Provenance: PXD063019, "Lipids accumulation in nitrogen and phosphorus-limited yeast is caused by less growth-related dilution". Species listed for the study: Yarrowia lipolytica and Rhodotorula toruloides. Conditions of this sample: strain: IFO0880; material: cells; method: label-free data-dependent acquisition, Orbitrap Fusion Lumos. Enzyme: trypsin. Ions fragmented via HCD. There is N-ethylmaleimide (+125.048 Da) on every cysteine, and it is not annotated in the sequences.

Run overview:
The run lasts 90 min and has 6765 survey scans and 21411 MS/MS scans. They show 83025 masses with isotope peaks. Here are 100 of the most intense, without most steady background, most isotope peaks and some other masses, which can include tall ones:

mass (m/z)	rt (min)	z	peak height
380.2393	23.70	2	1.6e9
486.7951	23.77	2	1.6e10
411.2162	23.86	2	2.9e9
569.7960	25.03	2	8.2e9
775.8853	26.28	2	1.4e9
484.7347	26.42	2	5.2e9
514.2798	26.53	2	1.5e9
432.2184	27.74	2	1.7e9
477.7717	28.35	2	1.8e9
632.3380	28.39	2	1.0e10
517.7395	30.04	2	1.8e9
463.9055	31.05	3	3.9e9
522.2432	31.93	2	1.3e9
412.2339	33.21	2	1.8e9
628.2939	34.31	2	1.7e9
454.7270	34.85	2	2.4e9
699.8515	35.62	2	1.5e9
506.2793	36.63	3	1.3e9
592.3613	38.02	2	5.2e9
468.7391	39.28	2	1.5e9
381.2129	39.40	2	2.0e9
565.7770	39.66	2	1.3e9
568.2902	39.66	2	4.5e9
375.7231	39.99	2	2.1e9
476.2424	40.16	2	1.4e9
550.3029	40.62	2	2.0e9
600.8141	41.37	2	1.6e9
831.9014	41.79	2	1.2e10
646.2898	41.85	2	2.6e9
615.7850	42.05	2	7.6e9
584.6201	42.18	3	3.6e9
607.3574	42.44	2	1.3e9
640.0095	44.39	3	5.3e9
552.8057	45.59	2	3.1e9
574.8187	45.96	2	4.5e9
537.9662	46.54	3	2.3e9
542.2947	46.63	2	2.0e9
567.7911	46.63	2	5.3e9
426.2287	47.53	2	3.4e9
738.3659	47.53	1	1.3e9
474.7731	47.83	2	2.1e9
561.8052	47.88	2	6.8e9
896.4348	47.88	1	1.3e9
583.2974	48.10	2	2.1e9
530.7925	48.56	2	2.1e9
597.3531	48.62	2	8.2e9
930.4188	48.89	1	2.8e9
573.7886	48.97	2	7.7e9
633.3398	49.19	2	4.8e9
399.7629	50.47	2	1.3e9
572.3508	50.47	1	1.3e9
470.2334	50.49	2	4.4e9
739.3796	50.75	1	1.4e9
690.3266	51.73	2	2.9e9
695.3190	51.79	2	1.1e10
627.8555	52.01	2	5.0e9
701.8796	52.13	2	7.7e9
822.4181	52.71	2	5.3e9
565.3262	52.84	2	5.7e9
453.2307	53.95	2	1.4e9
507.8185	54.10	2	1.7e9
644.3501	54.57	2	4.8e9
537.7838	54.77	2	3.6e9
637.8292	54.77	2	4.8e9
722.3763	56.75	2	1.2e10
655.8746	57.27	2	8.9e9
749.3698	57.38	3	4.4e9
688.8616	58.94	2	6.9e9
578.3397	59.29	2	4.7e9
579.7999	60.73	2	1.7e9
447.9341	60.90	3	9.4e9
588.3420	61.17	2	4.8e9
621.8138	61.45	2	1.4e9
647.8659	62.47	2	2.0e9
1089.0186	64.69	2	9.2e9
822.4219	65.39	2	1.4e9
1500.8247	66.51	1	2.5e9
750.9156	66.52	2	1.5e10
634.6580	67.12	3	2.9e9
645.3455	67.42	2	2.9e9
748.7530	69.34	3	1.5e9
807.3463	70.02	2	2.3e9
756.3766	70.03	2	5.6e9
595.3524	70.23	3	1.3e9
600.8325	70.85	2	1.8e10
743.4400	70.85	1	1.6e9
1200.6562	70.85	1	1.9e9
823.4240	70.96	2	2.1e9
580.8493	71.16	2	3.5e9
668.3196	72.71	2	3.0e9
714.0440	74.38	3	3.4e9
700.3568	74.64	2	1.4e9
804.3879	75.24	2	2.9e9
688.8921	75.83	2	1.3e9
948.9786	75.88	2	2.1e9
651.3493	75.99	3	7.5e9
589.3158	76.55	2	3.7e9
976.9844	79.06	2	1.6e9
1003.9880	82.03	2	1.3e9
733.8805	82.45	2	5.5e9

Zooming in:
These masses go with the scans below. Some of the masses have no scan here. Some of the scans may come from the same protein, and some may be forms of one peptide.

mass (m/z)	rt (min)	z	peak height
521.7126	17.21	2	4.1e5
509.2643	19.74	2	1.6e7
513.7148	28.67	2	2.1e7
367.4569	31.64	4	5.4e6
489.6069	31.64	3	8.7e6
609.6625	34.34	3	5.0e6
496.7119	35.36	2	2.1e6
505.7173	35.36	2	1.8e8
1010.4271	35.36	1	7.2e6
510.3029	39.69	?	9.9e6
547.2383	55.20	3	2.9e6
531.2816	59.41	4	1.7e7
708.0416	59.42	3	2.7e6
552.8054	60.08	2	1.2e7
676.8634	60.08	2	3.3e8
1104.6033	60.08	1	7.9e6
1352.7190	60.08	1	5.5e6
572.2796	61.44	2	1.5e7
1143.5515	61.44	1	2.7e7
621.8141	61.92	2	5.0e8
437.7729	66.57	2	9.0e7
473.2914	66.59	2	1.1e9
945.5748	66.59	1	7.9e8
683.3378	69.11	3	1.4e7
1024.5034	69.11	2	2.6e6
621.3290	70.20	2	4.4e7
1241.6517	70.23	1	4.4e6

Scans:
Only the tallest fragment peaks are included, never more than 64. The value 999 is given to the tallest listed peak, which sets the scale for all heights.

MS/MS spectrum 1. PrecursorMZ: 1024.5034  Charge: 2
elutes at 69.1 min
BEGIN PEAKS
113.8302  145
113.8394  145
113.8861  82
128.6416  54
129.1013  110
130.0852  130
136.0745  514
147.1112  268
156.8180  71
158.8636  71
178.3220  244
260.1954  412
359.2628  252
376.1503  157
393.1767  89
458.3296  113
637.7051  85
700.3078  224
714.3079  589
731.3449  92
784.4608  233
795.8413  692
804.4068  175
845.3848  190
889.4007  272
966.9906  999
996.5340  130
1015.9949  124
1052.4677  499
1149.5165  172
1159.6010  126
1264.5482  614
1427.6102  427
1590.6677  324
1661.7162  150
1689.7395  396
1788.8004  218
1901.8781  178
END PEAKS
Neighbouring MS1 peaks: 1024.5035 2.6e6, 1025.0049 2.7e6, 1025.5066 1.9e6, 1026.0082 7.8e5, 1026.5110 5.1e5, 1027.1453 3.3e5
Proposed sequence: DLPDRYEYPDYYVVIK
Match confidence: firm, 99%
Protein: BY PROTMAP: gi|472580433|gb|EMS18233.1| chromatin structure-remodeling complex protein Rsc1 [Rhodosporidium toruloides NP11] gi|647395148|emb|CDR36354.1| RHTO0S02e00848g1_1 [Rhodosporidium toruloides] (FGENESH: predicted gene_1.426, A0A0K3C7U3)
Fragment matches:
147.1112,y1
260.1954,y2
359.2628,y3
458.3296,y4
784.4608,y6
996.5340,y8
1159.6010,y9
804.4068,y12 2+
966.9906,y15 2+
889.4007,b7
1052.4677,b8
1149.5165,b9
1264.5482,b10
1427.6102,b11
714.3079,b11 2+
1590.6677,b12
795.8413,b12 2+
1689.7395,b13
845.3848,b13 2+
1788.8004,b14
1901.8781,b15
129.1013,y1-H2O
130.0852,y1-NH3
1015.9949,precursor-NH3 2+
376.1503,internal YPD
136.0745,Y immonium

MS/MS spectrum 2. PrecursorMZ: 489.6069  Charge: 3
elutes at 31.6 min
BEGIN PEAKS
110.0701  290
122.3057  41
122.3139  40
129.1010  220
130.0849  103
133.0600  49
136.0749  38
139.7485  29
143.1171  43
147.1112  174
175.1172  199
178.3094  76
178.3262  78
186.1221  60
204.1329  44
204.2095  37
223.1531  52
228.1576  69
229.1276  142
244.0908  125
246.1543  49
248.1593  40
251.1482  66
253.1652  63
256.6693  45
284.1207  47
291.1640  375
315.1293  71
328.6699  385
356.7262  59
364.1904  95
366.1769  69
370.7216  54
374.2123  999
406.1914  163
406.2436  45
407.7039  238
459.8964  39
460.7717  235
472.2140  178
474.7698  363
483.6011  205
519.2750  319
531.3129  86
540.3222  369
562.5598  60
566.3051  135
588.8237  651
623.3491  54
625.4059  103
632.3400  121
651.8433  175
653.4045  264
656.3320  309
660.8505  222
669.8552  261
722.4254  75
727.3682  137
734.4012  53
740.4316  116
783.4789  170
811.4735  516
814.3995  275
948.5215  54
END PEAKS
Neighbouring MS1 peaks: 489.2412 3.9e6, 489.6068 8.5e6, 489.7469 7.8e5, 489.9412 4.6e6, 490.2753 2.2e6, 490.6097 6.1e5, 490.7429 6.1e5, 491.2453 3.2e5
Proposed sequence: LRNVGISAHIDSGK
Match confidence: firm, 99%
Protein: Elongation factor G, mitochondrial (FGENESH: predicted gene_2.367, A0A0K3C9M7)
Fragment matches:
147.1112,y1
204.1329,y2
291.1640,y3
406.1914,y4
519.2750,y5
656.3320,y6
328.6699,y6 2+
727.3682,y7
364.1904,y7 2+
814.3995,y8
407.7039,y8 2+
540.3222,b5
653.4045,b6
740.4316,b7
370.7216,b7 2+
811.4735,b8
406.2436,b8 2+
474.7698,b9 2+
531.3129,b10 2+
588.8237,b11 2+
632.3400,b12 2+
660.8505,b13 2+
129.1010,y1-H2O
130.0849,y1-NH3
186.1221,y2-H2O
253.1652,b2-NH3
722.4254,b7-H2O
651.8433,b13-H2O 2+
625.4059,a6
783.4789,a8
483.6011,precursor-H2O 3+
223.1531,internal HI-CO
251.1482,internal HI
366.1769,internal HID
110.0701,H immonium

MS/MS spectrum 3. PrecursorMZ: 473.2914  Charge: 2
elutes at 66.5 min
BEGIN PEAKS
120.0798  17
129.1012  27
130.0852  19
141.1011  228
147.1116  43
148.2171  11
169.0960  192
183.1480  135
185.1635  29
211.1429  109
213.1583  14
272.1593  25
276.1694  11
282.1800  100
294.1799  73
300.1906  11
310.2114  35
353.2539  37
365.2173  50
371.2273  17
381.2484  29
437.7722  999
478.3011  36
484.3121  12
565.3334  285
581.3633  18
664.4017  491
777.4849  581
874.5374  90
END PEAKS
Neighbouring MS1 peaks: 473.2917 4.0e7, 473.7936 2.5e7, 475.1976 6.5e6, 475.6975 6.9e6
Proposed sequence: APLVSLAFK
Match confidence: firm, 99%
Protein: Elongation factor G, mitochondrial (FGENESH: predicted gene_2.367, A0A0K3C9M7)
Fragment matches:
147.1116,y1
294.1799,y2
365.2173,y3
478.3011,y4
565.3334,y5
664.4017,y6
777.4849,y7
874.5374,y8
437.7722,y8 2+
169.0960,b2
282.1800,b3
381.2484,b4
581.3633,b6
129.1012,y1-H2O
130.0852,y1-NH3
276.1694,y2-H2O
141.1011,a2
353.2539,a4
183.1480,internal PL-CO
185.1635,internal LV-CO
211.1429,internal PL
213.1583,internal LV
272.1593,internal SLA
300.1906,internal LVS
310.2114,internal PLV
371.2273,internal VSLA
120.0798,F immonium

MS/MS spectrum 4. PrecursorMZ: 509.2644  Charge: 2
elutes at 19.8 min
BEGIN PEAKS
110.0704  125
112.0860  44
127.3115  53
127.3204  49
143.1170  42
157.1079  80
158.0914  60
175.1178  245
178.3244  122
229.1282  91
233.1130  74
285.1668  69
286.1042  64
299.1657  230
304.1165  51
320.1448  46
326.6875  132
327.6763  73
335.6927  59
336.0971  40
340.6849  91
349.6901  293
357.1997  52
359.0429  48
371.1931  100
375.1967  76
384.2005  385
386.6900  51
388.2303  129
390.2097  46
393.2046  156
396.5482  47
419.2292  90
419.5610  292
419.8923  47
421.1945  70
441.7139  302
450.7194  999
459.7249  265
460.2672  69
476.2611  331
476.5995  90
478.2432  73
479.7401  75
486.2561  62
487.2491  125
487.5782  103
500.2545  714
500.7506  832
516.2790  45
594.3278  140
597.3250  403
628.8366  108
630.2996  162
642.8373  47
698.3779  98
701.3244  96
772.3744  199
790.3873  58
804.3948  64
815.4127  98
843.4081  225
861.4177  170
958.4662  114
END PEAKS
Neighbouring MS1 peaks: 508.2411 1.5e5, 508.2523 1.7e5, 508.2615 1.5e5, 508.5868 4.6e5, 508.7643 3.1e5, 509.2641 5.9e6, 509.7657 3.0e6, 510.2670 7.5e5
Proposed sequence: RGWTEAAAR
Match confidence: good, 90%
Protein: BY PROTMAP: gi|472580810|gb|EMS18583.1| LisH dimerization motif containing protein [Rhodosporidium toruloides NP11] gi|647399845|emb|CDR44816.1| RHTO0S10e01178g1_1 [Rhodosporidium toruloides] (FGENESH: predicted gene_2.125, A0A0K3C9A1)
Fragment matches:
175.1178,y1
388.2303,y4
804.3948,y7
861.4177,y8
630.2996,b5
701.3244,b6
772.3744,b7
386.6900,b7 2+
843.4081,b8
157.1079,y1-H2O
158.0914,y1-NH3
229.1282,y2-NH3
815.4127,a8
500.2545,precursor-H2O 2+
500.7506,precursor-NH3 2+
112.0860,R-NH3 immonium

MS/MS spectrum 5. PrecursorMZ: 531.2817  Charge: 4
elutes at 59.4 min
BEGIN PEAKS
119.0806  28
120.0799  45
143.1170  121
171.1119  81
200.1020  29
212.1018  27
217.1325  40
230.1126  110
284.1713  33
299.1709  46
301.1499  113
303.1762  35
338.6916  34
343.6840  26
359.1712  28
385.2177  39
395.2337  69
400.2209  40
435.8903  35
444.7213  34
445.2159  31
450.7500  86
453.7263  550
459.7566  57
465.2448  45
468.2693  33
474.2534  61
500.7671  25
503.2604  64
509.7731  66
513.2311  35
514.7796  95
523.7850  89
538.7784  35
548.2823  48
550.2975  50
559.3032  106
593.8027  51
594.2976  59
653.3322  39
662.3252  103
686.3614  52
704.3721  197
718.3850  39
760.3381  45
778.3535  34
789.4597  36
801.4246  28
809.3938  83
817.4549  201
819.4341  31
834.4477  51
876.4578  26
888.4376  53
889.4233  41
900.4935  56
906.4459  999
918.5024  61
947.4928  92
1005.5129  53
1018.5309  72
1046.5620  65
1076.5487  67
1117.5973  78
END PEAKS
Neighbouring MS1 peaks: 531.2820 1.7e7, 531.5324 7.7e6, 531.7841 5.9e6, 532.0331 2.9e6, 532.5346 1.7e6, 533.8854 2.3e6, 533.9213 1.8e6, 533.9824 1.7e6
Proposed sequence: VAFRETITQAVPFNYTHK
Match confidence: firm, 99%
Protein: Elongation factor G, mitochondrial (FGENESH: predicted gene_2.367, A0A0K3C9M7)
Fragment matches:
284.1713,y2
385.2177,y3
548.2823,y4
662.3252,y5
809.3938,y6
906.4459,y7
453.7263,y7 2+
1005.5129,y8
503.2604,y8 2+
1076.5487,y9
538.7784,y9 2+
653.3322,y11 2+
435.8903,y11 3+
171.1119,b2
704.3721,b6
817.4549,b7
918.5024,b8
459.7566,b8 2+
1046.5620,b9
523.7850,b9 2+
1117.5973,b10
559.3032,b10 2+
888.4376,y7-H2O
889.4233,y7-NH3
444.7213,y7-H2O 2+
445.2159,y7-NH3 2+
593.8027,y10-H2O 2+
594.2976,y10-NH3 2+
686.3614,b6-H2O
343.6840,b6-H2O 2+
900.4935,b8-H2O
450.7500,b8-H2O 2+
514.7796,b9-H2O 2+
550.2975,b10-H2O 2+
143.1170,a2
789.4597,a7
200.1020,internal QA
212.1018,internal TQ-H2O
230.1126,internal TQ
299.1709,internal QAV
301.1499,internal TQA
359.1712,internal PFN
400.2209,internal TQAV
760.3381,internal PFNYTH
120.0799,F immonium

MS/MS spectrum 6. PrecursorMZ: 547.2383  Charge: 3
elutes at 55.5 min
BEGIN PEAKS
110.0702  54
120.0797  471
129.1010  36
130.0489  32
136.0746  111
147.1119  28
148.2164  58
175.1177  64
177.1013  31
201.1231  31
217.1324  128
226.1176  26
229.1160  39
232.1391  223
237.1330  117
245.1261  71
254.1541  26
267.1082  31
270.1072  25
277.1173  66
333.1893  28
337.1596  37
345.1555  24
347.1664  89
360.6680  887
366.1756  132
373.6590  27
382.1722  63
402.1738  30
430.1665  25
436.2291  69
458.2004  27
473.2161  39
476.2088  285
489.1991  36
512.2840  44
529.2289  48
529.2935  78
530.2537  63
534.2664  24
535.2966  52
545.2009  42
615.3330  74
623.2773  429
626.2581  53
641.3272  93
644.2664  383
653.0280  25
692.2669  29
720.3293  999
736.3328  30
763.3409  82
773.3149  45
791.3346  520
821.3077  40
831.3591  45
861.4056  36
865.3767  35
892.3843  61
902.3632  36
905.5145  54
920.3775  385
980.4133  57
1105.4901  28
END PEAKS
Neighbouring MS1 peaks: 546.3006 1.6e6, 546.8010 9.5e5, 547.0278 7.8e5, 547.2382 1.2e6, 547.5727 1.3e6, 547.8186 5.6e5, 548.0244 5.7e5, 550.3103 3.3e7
Proposed sequence: VHEYDFEPFEDGR
Match confidence: firm, 98%
Protein: BY PROTMAP: gi|472580433|gb|EMS18233.1| chromatin structure-remodeling complex protein Rsc1 [Rhodosporidium toruloides NP11] gi|647395148|emb|CDR36354.1| RHTO0S02e00848g1_1 [Rhodosporidium toruloides] (FGENESH: predicted gene_1.426, A0A0K3C7U3)
Fragment matches:
175.1177,y1
232.1391,y2
347.1664,y3
476.2088,y4
623.2773,y5
720.3293,y6
360.6680,y6 2+
237.1330,b2
366.1756,b3
644.2664,b5
791.3346,b6
920.3775,b7
458.2004,y4-H2O
831.3591,y7-H2O
626.2581,b5-H2O
902.3632,b7-H2O
763.3409,a6
892.3843,a7
217.1324,internal PF-CO
245.1261,internal PF
267.1082,internal HE
277.1173,internal FE
489.1991,internal DFEP
545.2009,internal HEYD
110.0702,H immonium
120.0797,F immonium
136.0746,Y immonium

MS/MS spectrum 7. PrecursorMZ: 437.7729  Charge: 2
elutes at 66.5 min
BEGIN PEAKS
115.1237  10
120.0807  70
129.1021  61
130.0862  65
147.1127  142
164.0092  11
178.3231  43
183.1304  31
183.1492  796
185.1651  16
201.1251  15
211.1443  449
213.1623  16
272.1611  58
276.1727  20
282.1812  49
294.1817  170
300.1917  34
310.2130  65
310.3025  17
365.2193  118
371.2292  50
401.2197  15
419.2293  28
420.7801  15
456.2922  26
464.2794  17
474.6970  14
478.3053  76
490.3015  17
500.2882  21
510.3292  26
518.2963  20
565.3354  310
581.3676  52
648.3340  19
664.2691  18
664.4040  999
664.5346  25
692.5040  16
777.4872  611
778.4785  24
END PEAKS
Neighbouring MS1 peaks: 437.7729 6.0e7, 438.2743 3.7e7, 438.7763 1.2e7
Relative to scan 3, this peptide measures about 71.04 Da lighter. The two peak together, so the shorter may have broken off the longer in the ion source. Shared peaks include that scan's y1, y2, y3, y4, y5, y6 and y7. Shifted by that mass: that scan's b3 to 211.1443 (b2 here), b4 to 310.2130 (b3 here), b6 to 510.3292 (b5 here).
Proposed sequence: PLVSLAFK
Match confidence: firm, 99%
Protein: Elongation factor G, mitochondrial (FGENESH: predicted gene_2.367, A0A0K3C9M7)
Fragment matches:
147.1127,y1
294.1817,y2
365.2193,y3
478.3053,y4
565.3354,y5
664.4040,y6
777.4872,y7
211.1443,b2
310.2130,b3
510.3292,b5
581.3676,b6
129.1021,y1-H2O
130.0862,y1-NH3
276.1727,y2-H2O
183.1492,a2
185.1651,internal LV-CO
201.1251,internal SL
213.1623,internal LV
272.1611,internal SLA
282.1812,internal LVS-H2O
300.1917,internal LVS
371.2292,internal VSLA
419.2293,internal SLAF
120.0807,F immonium

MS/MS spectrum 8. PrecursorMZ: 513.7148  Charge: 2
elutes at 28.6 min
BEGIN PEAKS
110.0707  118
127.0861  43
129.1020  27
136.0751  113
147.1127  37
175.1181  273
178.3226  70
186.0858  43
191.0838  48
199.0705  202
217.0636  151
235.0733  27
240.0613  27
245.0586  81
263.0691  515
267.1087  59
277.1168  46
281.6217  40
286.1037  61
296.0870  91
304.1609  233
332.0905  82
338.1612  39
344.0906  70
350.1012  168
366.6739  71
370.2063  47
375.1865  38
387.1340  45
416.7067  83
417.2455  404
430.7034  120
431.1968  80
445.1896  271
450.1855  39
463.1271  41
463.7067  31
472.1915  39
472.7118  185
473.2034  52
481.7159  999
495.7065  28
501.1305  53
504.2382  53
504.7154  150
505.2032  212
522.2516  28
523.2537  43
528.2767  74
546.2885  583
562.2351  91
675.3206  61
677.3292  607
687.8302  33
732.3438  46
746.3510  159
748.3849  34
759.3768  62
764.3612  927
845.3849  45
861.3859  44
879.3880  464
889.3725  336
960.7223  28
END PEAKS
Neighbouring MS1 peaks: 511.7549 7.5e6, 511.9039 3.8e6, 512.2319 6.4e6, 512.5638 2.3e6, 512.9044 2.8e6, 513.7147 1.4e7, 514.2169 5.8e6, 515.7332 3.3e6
Proposed sequence: M(+15.99)DSMELER
Match confidence: firm, 99%
Protein: Elongation factor G, mitochondrial (FGENESH: predicted gene_2.367, A0A0K3C9M7)
Fragment matches:
175.1181,y1
304.1609,y2
417.2455,y3
546.2885,y4
677.3292,y5
764.3612,y6
879.3880,y7
263.0691,b2
350.1012,b3
528.2767,y4-H2O
746.3510,y6-H2O
431.1968,y7-H2O 2+
199.0705,b2-CH4SO
245.0586,b2-H2O
286.1037,b3-CH4SO
332.0905,b3-H2O
463.1271,b4-H2O
235.0733,a2
481.7159,precursor-CH4SO 2+
505.2032,precursor-NH3 2+

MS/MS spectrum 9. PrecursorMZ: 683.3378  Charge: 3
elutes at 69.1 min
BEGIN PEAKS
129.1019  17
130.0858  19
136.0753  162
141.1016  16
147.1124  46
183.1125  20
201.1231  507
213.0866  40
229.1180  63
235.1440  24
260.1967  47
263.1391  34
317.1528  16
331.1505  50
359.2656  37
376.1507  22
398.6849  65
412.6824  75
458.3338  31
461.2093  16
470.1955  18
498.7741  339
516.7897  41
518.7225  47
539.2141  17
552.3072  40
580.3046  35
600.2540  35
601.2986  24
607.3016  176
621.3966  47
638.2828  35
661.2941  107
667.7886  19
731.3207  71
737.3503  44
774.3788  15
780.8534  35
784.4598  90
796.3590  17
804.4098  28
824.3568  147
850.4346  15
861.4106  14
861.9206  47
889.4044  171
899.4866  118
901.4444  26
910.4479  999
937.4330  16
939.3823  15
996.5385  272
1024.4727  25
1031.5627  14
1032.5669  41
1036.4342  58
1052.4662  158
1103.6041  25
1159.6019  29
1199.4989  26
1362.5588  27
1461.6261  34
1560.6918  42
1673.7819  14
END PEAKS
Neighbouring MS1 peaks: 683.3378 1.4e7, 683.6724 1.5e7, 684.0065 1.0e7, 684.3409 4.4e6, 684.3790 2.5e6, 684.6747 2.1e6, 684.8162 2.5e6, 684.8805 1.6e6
The same neutral mass as scan 1, in a different charge state and at about the same time. Shared peaks include that scan's y1, y2, y3, y4, y6, y8, y9 and y12 2+.
Proposed sequence: DLPDRYEYPDYYVVIK
Match confidence: firm, 99%
Protein: BY PROTMAP: gi|472580433|gb|EMS18233.1| chromatin structure-remodeling complex protein Rsc1 [Rhodosporidium toruloides NP11] gi|647395148|emb|CDR36354.1| RHTO0S02e00848g1_1 [Rhodosporidium toruloides] (FGENESH: predicted gene_1.426, A0A0K3C7U3)
Fragment matches:
147.1124,y1
260.1967,y2
359.2656,y3
458.3338,y4
621.3966,y5
784.4598,y6
899.4866,y7
996.5385,y8
498.7741,y8 2+
1159.6019,y9
580.3046,y9 2+
804.4098,y12 2+
861.9206,y13 2+
910.4479,y14 2+
607.3016,y14 3+
229.1180,b2
889.4044,b7
1052.4662,b8
129.1019,y1-H2O
130.0858,y1-NH3
901.4444,y14-H2O 2+
201.1231,a2
861.4106,a7
1024.4727,a8
213.0866,internal PD
235.1440,internal YV-CO
263.1391,internal YV
376.1507,internal YPD
539.2141,internal YPDY
638.2828,internal PDYYV
661.2941,internal PDRYE
737.3503,internal PDYYVV
824.3568,internal PDRYEY
136.0753,Y immonium

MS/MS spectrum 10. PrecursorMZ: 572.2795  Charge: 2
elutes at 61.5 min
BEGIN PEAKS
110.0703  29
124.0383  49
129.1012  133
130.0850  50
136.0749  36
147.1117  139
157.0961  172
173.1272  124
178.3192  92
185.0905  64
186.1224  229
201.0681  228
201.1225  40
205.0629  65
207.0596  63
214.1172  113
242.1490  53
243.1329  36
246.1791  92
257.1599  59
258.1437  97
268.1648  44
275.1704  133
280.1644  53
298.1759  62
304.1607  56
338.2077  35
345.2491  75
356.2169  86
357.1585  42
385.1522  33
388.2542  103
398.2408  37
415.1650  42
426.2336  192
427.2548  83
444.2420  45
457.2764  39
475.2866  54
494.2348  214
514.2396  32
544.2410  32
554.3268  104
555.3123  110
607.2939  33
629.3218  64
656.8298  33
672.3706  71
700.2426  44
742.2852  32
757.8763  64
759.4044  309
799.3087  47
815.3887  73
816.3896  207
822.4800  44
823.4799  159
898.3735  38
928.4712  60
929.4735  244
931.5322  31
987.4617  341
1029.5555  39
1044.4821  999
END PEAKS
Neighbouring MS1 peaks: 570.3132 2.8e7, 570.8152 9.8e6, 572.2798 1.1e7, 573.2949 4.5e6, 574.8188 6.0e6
Proposed sequence: VGCSCVVVK
Match confidence: firm, 99%
Protein: 40S ribosomal protein S12 (Rt10032_c07g3032, A0A511KGH5)
Fragment matches:
147.1117,y1
246.1791,y2
345.2491,y3
672.3706,y5
759.4044,y6
987.4617,y7
494.2348,y7 2+
1044.4821,y8
157.0961,b2
385.1522,b3
700.2426,b5
799.3087,b6
898.3735,b7
130.0850,y1-NH3
129.1012,a2
357.1585,a3
415.1650,internal SCV

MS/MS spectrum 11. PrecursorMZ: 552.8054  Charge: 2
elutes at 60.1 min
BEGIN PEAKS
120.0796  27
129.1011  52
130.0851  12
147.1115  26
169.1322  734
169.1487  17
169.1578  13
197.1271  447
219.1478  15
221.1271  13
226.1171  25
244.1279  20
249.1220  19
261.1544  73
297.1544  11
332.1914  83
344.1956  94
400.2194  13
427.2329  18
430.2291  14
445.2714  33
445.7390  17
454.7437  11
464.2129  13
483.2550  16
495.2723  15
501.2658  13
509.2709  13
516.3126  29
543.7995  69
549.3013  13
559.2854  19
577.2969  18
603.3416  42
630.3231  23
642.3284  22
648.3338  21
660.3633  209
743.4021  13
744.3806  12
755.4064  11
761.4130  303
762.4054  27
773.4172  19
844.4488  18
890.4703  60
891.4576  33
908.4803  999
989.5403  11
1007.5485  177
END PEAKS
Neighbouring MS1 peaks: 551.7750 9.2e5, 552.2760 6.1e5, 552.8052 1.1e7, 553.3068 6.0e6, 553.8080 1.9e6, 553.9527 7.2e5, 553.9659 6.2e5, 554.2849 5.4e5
Proposed sequence: PVFTGSALANK
Match confidence: firm, 99%
Protein: Elongation factor G, mitochondrial (FGENESH: predicted gene_2.367, A0A0K3C9M7)
Fragment matches:
147.1115,y1
261.1544,y2
332.1914,y3
445.2714,y4
516.3126,y5
603.3416,y6
660.3633,y7
761.4130,y8
908.4803,y9
454.7437,y9 2+
1007.5485,y10
197.1271,b2
344.1956,b3
773.4172,b8
844.4488,b9
129.1011,y1-H2O
130.0851,y1-NH3
244.1279,y2-NH3
743.4021,y8-H2O
744.3806,y8-NH3
890.4703,y9-H2O
891.4576,y9-NH3
445.7390,y9-H2O 2+
989.5403,y10-H2O
495.2723,y10-H2O 2+
427.2329,b4-H2O
642.3284,b7-H2O
755.4064,b8-H2O
169.1322,a2
543.7995,precursor-H2O 2+
221.1271,internal FT-CO
249.1220,internal FT
120.0796,F immonium

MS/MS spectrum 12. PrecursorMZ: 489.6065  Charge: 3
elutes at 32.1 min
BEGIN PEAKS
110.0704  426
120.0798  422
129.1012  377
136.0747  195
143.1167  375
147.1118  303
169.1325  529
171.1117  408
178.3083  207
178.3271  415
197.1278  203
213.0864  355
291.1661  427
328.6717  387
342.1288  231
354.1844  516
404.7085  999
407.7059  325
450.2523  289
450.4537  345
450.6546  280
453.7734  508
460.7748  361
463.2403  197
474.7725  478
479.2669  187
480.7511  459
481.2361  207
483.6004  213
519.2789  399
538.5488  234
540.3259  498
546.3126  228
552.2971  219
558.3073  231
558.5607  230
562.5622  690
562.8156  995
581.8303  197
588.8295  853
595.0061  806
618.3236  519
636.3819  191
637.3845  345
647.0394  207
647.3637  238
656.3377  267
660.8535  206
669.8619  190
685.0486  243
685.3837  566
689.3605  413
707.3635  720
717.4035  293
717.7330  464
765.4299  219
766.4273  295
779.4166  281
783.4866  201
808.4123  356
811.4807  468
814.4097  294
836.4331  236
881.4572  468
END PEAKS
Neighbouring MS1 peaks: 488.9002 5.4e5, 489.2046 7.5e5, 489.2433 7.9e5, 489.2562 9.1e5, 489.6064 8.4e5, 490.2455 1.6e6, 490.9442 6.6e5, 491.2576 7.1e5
Same precursor as scan 2 and at about the same time. Recurring here: scan 2's b13 2+, y1, y3, y5, y6, y6 2+, y8 and y8 2+.
Proposed sequence: LRNVGISAHIDSGK
Match confidence: good, 90%
Protein: Elongation factor G, mitochondrial (FGENESH: predicted gene_2.367, A0A0K3C9M7)
Fragment matches:
147.1118,y1
291.1661,y3
519.2789,y5
656.3377,y6
328.6717,y6 2+
814.4097,y8
407.7059,y8 2+
540.3259,b5
811.4807,b8
474.7725,b9 2+
588.8295,b11 2+
660.8535,b13 2+
129.1012,y1-H2O
636.3819,b6-NH3
783.4866,a8
483.6004,precursor-H2O 3+
110.0704,H immonium

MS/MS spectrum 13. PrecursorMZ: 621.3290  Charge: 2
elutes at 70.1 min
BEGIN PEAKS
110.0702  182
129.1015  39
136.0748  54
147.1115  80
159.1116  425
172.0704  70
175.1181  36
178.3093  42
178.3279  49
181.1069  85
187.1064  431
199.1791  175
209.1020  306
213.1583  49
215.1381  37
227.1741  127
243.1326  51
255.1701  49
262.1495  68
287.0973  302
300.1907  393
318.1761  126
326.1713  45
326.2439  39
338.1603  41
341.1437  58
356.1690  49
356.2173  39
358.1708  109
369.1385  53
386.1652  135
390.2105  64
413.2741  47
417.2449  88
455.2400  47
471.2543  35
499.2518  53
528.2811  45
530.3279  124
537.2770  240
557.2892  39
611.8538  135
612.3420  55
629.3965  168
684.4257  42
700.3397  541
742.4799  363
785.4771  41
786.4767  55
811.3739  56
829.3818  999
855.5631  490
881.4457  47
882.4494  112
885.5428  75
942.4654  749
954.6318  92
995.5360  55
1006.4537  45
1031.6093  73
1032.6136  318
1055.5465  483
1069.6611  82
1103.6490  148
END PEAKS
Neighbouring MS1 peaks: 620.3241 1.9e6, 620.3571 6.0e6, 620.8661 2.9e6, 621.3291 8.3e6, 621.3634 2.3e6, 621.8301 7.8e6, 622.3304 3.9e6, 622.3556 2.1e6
Proposed sequence: SVLLEYFQSR
Match confidence: firm, 99%
Protein: 40S ribosomal protein S12 (Rt10032_c07g3032, A0A511KGH5)
Fragment matches:
175.1181,y1
262.1495,y2
390.2105,y3
537.2770,y4
700.3397,y5
829.3818,y6
942.4654,y7
1055.5465,y8
528.2811,y8 2+
187.1064,b2
300.1907,b3
413.2741,b4
811.3739,y6-H2O
159.1116,a2
199.1791,internal LL-CO
213.1583,internal VL
215.1381,internal LE-CO
227.1741,internal LL
243.1326,internal LE
326.2439,internal VLL
356.2173,internal LLE
136.0748,Y immonium

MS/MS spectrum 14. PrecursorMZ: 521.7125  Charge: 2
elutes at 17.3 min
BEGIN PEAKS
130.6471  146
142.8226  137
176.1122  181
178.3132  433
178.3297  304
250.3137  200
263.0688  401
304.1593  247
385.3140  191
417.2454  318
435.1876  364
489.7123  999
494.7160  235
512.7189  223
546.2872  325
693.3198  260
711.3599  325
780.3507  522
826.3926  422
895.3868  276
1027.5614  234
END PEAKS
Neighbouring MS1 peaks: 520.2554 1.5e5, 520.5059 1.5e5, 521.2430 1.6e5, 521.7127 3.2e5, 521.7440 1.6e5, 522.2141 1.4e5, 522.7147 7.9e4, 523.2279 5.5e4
Against scan 8, the neutral mass is about 16.00 Da heavier. The peaks in common include that scan's b2, y2, y3 and y4. Shifted by that mass: scan 8's y5 to 693.3198, y6 to 780.3507, y7 to 895.3868.
Proposed sequence: M(+15.99)DSM(+15.99)ELER
Match confidence: firm, 99%
Protein: Elongation factor G, mitochondrial (FGENESH: predicted gene_2.367, A0A0K3C9M7)
Fragment matches:
304.1593,y2
417.2454,y3
546.2872,y4
693.3198,y5
780.3507,y6
895.3868,y7
263.0688,b2
489.7123,precursor-CH4SO 2+

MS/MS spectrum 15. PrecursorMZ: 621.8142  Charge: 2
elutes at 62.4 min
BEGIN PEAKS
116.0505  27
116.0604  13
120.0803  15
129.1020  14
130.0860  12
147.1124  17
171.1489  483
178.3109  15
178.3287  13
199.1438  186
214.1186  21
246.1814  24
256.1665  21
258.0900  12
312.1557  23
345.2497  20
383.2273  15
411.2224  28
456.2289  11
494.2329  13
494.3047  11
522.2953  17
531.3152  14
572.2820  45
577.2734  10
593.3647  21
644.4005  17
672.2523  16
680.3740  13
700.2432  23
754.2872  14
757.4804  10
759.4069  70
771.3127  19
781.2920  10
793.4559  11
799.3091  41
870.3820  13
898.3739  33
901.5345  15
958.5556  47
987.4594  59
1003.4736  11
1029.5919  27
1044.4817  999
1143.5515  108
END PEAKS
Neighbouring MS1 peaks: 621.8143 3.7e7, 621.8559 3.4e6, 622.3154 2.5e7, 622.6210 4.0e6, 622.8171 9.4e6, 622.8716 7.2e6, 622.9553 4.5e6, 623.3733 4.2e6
Against scan 10, this peptide measures about 99.07 Da heavier. Recurring here: scan 10's y1, y2, y3, y6, y7, y7 2+ and y8. Moved by the same mass: that scan's b2 to 256.1665 (b3 here), b5 to 799.3091 (b6 here), b6 to 898.3739 (b7 here).
Proposed sequence: VVGCSCVVVK
Match confidence: firm, 99%
Protein: 40S ribosomal protein S12 (Rt10032_c07g3032, A0A511KGH5)
Fragment matches:
147.1124,y1
246.1814,y2
345.2497,y3
759.4069,y6
987.4594,y7
494.2329,y7 2+
1044.4817,y8
1143.5515,y9
572.2820,y9 2+
199.1438,b2
256.1665,b3
799.3091,b6
898.3739,b7
129.1020,y1-H2O
130.0860,y1-NH3
781.2920,b6-H2O
171.1489,a2
771.3127,a6
870.3820,a7

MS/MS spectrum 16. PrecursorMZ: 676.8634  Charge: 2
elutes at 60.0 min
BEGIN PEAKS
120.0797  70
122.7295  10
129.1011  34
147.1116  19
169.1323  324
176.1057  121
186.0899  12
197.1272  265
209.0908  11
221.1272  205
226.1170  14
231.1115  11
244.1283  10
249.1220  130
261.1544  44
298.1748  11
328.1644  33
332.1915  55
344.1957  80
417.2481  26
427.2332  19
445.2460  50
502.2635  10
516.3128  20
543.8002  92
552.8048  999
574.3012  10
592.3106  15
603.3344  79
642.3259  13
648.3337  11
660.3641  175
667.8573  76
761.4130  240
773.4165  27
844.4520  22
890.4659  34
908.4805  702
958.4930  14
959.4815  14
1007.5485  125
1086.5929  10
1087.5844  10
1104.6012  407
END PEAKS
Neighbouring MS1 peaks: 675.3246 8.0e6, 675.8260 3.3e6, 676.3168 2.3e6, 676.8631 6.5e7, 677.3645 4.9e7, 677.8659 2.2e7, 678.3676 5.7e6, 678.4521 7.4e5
Compared with scan 11, the neutral mass is about 248.12 Da heavier. The two peak together, so the shorter may have broken off the longer in the ion source. Shared peaks include scan 11's y1, y2, y3, y5, y7, y8, y9 and y10. Shifted by that mass: that scan's b2 to 445.2460 (b4 here), b3 to 592.3106 (b5 here).
Proposed sequence: FTPVFTGSALANK
Match confidence: firm, 99%
Protein: Elongation factor G, mitochondrial (FGENESH: predicted gene_2.367, A0A0K3C9M7)
Fragment matches:
147.1116,y1
261.1544,y2
332.1915,y3
516.3128,y5
660.3641,y7
761.4130,y8
908.4805,y9
1007.5485,y10
1104.6012,y11
552.8048,y11 2+
249.1220,b2
445.2460,b4
592.3106,b5
129.1011,y1-H2O
244.1283,y2-NH3
890.4659,y9-H2O
1086.5929,y11-H2O
1087.5844,y11-NH3
543.8002,y11-H2O 2+
231.1115,b2-H2O
328.1644,b3-H2O
427.2332,b4-H2O
574.3012,b5-H2O
221.1272,a2
417.2481,a4
667.8573,precursor-H2O 2+
169.1323,internal PV-CO
197.1272,internal PV
298.1748,internal TPV
344.1957,internal PVF
502.2635,internal PVFTG
120.0797,F immonium

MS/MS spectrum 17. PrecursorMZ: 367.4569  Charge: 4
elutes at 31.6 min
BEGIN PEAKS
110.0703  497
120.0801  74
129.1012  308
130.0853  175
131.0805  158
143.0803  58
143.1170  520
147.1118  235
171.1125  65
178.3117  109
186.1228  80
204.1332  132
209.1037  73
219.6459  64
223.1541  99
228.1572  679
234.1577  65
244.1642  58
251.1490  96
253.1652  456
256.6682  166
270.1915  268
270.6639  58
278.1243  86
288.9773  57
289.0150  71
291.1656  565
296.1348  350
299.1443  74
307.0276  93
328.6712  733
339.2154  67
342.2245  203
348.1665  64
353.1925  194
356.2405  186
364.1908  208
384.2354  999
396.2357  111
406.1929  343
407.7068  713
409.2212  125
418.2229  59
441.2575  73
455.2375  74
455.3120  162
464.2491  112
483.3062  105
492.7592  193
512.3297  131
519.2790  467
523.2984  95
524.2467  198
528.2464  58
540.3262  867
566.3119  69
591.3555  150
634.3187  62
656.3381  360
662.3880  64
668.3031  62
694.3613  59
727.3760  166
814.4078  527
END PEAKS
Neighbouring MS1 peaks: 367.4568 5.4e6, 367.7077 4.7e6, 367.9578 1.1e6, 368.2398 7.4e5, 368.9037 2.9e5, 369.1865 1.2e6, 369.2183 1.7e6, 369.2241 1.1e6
Same neutral mass as scan 2, in a different charge state and at about the same time. Shared peaks include that scan's y4, y5, y6, y6 2+, y7, y7 2+, y8 and y8 2+.
Proposed sequence: LRNVGISAHIDSGK
Match confidence: firm, 99%
Protein: Elongation factor G, mitochondrial (FGENESH: predicted gene_2.367, A0A0K3C9M7)
Fragment matches:
147.1118,y1
204.1332,y2
291.1656,y3
406.1929,y4
519.2790,y5
656.3381,y6
328.6712,y6 2+
727.3760,y7
364.1908,y7 2+
814.4078,y8
407.7068,y8 2+
464.2491,y9 2+
492.7592,y10 2+
270.1915,b2
384.2354,b3
483.3062,b4
540.3262,b5
270.6639,b5 2+
129.1012,y1-H2O
130.0853,y1-NH3
186.1228,y2-H2O
455.2375,y9-H2O 2+
253.1652,b2-NH3
523.2984,b5-NH3
356.2405,a3
455.3120,a4
512.3297,a5
143.1170,internal GI-CO
171.1125,internal GI
209.1037,internal AH
223.1541,internal HI-CO
251.1490,internal HI
278.1243,internal SAH-H2O
296.1348,internal SAH
409.2212,internal ISAH
110.0703,H immonium

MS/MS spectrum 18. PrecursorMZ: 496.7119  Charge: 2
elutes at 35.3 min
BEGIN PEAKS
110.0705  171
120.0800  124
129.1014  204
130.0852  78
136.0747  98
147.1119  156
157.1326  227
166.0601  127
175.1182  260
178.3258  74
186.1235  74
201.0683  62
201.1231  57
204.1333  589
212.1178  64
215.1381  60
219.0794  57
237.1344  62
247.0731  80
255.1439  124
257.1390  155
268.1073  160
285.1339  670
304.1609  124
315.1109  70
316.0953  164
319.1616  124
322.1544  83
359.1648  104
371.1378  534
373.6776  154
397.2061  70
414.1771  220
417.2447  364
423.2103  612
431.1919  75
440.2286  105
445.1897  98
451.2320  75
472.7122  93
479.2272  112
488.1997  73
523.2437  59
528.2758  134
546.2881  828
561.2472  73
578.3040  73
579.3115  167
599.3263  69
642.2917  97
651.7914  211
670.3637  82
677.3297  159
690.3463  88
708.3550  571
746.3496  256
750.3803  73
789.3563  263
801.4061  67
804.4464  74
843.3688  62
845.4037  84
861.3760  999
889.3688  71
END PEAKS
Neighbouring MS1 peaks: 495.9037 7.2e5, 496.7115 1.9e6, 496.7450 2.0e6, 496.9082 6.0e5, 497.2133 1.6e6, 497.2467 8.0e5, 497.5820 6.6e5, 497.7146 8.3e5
Relative to scan 8, this peptide measures about 34.01 Da lighter. Shared peaks include scan 8's y1, y2, y3, y4 and y5. Shifted by that mass: that scan's b3 to 316.0953.
Proposed sequence: MDS(-18.01)MELER
Match confidence: good, 90%
Protein: Elongation factor G, mitochondrial (FGENESH: predicted gene_2.367, A0A0K3C9M7)
Fragment matches:
175.1182,y1
304.1609,y2
417.2447,y3
546.2881,y4
677.3297,y5
746.3496,y6
373.6776,y6 2+
861.3760,y7
431.1919,y7 2+
247.0731,b2
316.0953,b3
528.2758,y4-H2O
843.3688,y7-H2O
219.0794,a2
488.1997,precursor-NH3 2+

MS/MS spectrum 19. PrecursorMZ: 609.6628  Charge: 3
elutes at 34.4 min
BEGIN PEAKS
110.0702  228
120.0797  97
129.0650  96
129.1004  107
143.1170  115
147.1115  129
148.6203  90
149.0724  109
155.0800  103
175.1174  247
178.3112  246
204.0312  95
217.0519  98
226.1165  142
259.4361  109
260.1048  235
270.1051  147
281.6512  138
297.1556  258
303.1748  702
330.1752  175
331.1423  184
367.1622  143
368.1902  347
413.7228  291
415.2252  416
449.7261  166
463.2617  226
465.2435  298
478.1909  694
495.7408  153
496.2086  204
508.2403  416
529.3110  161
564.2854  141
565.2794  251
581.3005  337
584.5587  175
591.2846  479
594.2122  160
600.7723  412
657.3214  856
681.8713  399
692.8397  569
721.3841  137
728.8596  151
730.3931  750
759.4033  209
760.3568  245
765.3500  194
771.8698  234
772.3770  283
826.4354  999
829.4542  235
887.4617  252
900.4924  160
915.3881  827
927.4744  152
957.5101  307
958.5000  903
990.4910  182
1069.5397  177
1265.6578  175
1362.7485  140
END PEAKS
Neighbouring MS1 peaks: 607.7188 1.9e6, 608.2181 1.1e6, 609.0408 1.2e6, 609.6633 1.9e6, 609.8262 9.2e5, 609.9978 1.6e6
Proposed sequence: PGAAAPPPVAATPAEPERK
Match confidence: firm, 99%
Protein: BY PROTMAP: gi|472580433|gb|EMS18233.1| chromatin structure-remodeling complex protein Rsc1 [Rhodosporidium toruloides NP11] gi|647395148|emb|CDR36354.1| RHTO0S02e00848g1_1 [Rhodosporidium toruloides] (FGENESH: predicted gene_1.426, A0A0K3C7U3)
Fragment matches:
147.1115,y1
529.3110,y4
826.4354,y7
413.7228,y7 2+
927.4744,y8
1362.7485,y13
681.8713,y13 2+
730.3931,y14 2+
155.0800,b2
226.1165,b3
297.1556,b4
368.1902,b5
465.2435,b6
829.4542,b10
900.4924,b11
129.1004,y1-H2O
415.2252,y3-NH3
721.3841,y14-H2O 2+

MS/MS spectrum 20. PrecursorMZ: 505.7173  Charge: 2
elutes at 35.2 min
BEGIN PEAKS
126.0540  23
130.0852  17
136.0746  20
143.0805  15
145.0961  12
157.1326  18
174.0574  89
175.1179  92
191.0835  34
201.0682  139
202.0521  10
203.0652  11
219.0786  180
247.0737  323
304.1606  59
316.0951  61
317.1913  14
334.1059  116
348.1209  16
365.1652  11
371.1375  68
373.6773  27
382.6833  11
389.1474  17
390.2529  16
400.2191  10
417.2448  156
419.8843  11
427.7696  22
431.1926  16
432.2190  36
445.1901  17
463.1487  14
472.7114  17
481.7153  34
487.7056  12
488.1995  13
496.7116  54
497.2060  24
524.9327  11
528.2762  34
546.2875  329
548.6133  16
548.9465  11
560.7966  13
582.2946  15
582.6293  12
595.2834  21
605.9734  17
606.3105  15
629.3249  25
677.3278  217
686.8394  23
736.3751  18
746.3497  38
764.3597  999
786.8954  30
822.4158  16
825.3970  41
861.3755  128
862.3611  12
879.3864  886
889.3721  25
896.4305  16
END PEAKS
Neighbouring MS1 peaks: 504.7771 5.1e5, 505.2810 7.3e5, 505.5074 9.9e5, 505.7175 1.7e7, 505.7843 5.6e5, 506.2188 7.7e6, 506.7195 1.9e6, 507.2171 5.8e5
Relative to scan 8, this peptide measures about 15.99 Da lighter. The peaks in common include that scan's y1, y2, y3, y4, y5, y6 and y7. Shifted by that mass: that scan's b2 to 247.0737, b3 to 334.1059.
Proposed sequence: MDSMELER
Match confidence: firm, 99%
Protein: Elongation factor G, mitochondrial (FGENESH: predicted gene_2.367, A0A0K3C9M7)
Fragment matches:
175.1179,y1
304.1606,y2
417.2448,y3
546.2875,y4
677.3278,y5
764.3597,y6
382.6833,y6 2+
879.3864,y7
247.0737,b2
334.1059,b3
400.2191,y3-NH3
528.2762,y4-H2O
746.3497,y6-H2O
373.6773,y6-H2O 2+
861.3755,y7-H2O
862.3611,y7-NH3
431.1926,y7-H2O 2+
316.0951,b3-H2O
219.0786,a2
496.7116,precursor-H2O 2+
497.2060,precursor-NH3 2+
203.0652,internal DS
348.1209,internal SME
463.1487,internal DSME

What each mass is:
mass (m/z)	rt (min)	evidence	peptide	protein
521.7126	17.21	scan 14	M(+15.99)DSM(+15.99)ELER	Elongation factor G, mitochondrial (A0A0K3C9M7)
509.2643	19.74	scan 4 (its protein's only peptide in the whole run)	RGWTEAAAR	BY PROTMAP: gi|472580810|gb|EMS18583.1| LisH dimerization motif containing protein [Rhodosporidium toruloides NP11] gi|647399845|emb|CDR44816.1| RHTO0S10e01178g1_1 [Rhodosporidium toruloides] (A0A0K3C9A1) (rests on one peptide)
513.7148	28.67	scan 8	M(+15.99)DSMELER	Elongation factor G, mitochondrial (A0A0K3C9M7)
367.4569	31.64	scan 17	LRNVGISAHIDSGK	Elongation factor G, mitochondrial (A0A0K3C9M7)
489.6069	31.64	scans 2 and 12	LRNVGISAHIDSGK	Elongation factor G, mitochondrial (A0A0K3C9M7)
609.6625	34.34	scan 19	PGAAAPPPVAATPAEPERK	BY PROTMAP: gi|472580433|gb|EMS18233.1| chromatin structure-remodeling complex protein Rsc1 [Rhodosporidium toruloides NP11] gi|647395148|emb|CDR36354.1| RHTO0S02e00848g1_1 [Rhodosporidium toruloides] (A0A0K3C7U3)
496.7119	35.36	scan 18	MDS(-18.01)MELER	Elongation factor G, mitochondrial (A0A0K3C9M7)
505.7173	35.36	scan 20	MDSMELER	Elongation factor G, mitochondrial (A0A0K3C9M7)
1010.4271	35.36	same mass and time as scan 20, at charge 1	MDSMELER	Elongation factor G, mitochondrial (A0A0K3C9M7)
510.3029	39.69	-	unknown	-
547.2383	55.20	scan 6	VHEYDFEPFEDGR	BY PROTMAP: gi|472580433|gb|EMS18233.1| chromatin structure-remodeling complex protein Rsc1 [Rhodosporidium toruloides NP11] gi|647395148|emb|CDR36354.1| RHTO0S02e00848g1_1 [Rhodosporidium toruloides] (A0A0K3C7U3)
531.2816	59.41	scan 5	VAFRETITQAVPFNYTHK	Elongation factor G, mitochondrial (A0A0K3C9M7)
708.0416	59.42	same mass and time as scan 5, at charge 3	VAFRETITQAVPFNYTHK	Elongation factor G, mitochondrial (A0A0K3C9M7)
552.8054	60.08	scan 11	PVFTGSALANK	Elongation factor G, mitochondrial (A0A0K3C9M7)
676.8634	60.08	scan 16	FTPVFTGSALANK	Elongation factor G, mitochondrial (A0A0K3C9M7)
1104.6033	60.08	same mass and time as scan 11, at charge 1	PVFTGSALANK	Elongation factor G, mitochondrial (A0A0K3C9M7)
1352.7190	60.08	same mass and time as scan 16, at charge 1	FTPVFTGSALANK	Elongation factor G, mitochondrial (A0A0K3C9M7)
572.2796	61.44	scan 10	VGCSCVVVK	40S ribosomal protein S12 (A0A511KGH5)
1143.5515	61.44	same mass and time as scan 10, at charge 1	VGCSCVVVK	40S ribosomal protein S12 (A0A511KGH5)
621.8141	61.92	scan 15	VVGCSCVVVK	40S ribosomal protein S12 (A0A511KGH5)
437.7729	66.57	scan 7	PLVSLAFK	Elongation factor G, mitochondrial (A0A0K3C9M7)
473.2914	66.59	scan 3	APLVSLAFK	Elongation factor G, mitochondrial (A0A0K3C9M7)
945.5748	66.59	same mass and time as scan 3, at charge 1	APLVSLAFK	Elongation factor G, mitochondrial (A0A0K3C9M7)
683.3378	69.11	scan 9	DLPDRYEYPDYYVVIK	BY PROTMAP: gi|472580433|gb|EMS18233.1| chromatin structure-remodeling complex protein Rsc1 [Rhodosporidium toruloides NP11] gi|647395148|emb|CDR36354.1| RHTO0S02e00848g1_1 [Rhodosporidium toruloides] (A0A0K3C7U3)
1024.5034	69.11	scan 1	DLPDRYEYPDYYVVIK	BY PROTMAP: gi|472580433|gb|EMS18233.1| chromatin structure-remodeling complex protein Rsc1 [Rhodosporidium toruloides NP11] gi|647395148|emb|CDR36354.1| RHTO0S02e00848g1_1 [Rhodosporidium toruloides] (A0A0K3C7U3)
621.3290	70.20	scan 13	SVLLEYFQSR	40S ribosomal protein S12 (A0A511KGH5)
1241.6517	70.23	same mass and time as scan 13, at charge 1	SVLLEYFQSR	40S ribosomal protein S12 (A0A511KGH5)

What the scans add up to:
- Scans 1, 6, 9 and 19: 3 peptides of BY PROTMAP: gi|472580433|gb|EMS18233.1| chromatin structure-remodeling complex protein Rsc1 [Rhodosporidium toruloides NP11] gi|647395148|emb|CDR36354.1| RHTO0S02e00848g1_1 [Rhodosporidium toruloides] (FGENESH: predicted gene_1.426, A0A0K3C7U3). These scans cover residues 39-54, 129-147 and 589-601 of its 783 residues.
- Scans 2, 3, 5, 7, 8, 11, 12, 14, 16, 17, 18 and 20: 7 peptides of Elongation factor G, mitochondrial (FGENESH: predicted gene_2.367, A0A0K3C9M7). These scans cover residues 84-97, 127-134, 341-353, 395-403 and 567-584 of its 789 residues.
- Scans 10, 13 and 15: 3 peptides of 40S ribosomal protein S12 (Rt10032_c07g3032, A0A511KGH5). These scans cover residues 120-129 and 139-148 of its 194 residues.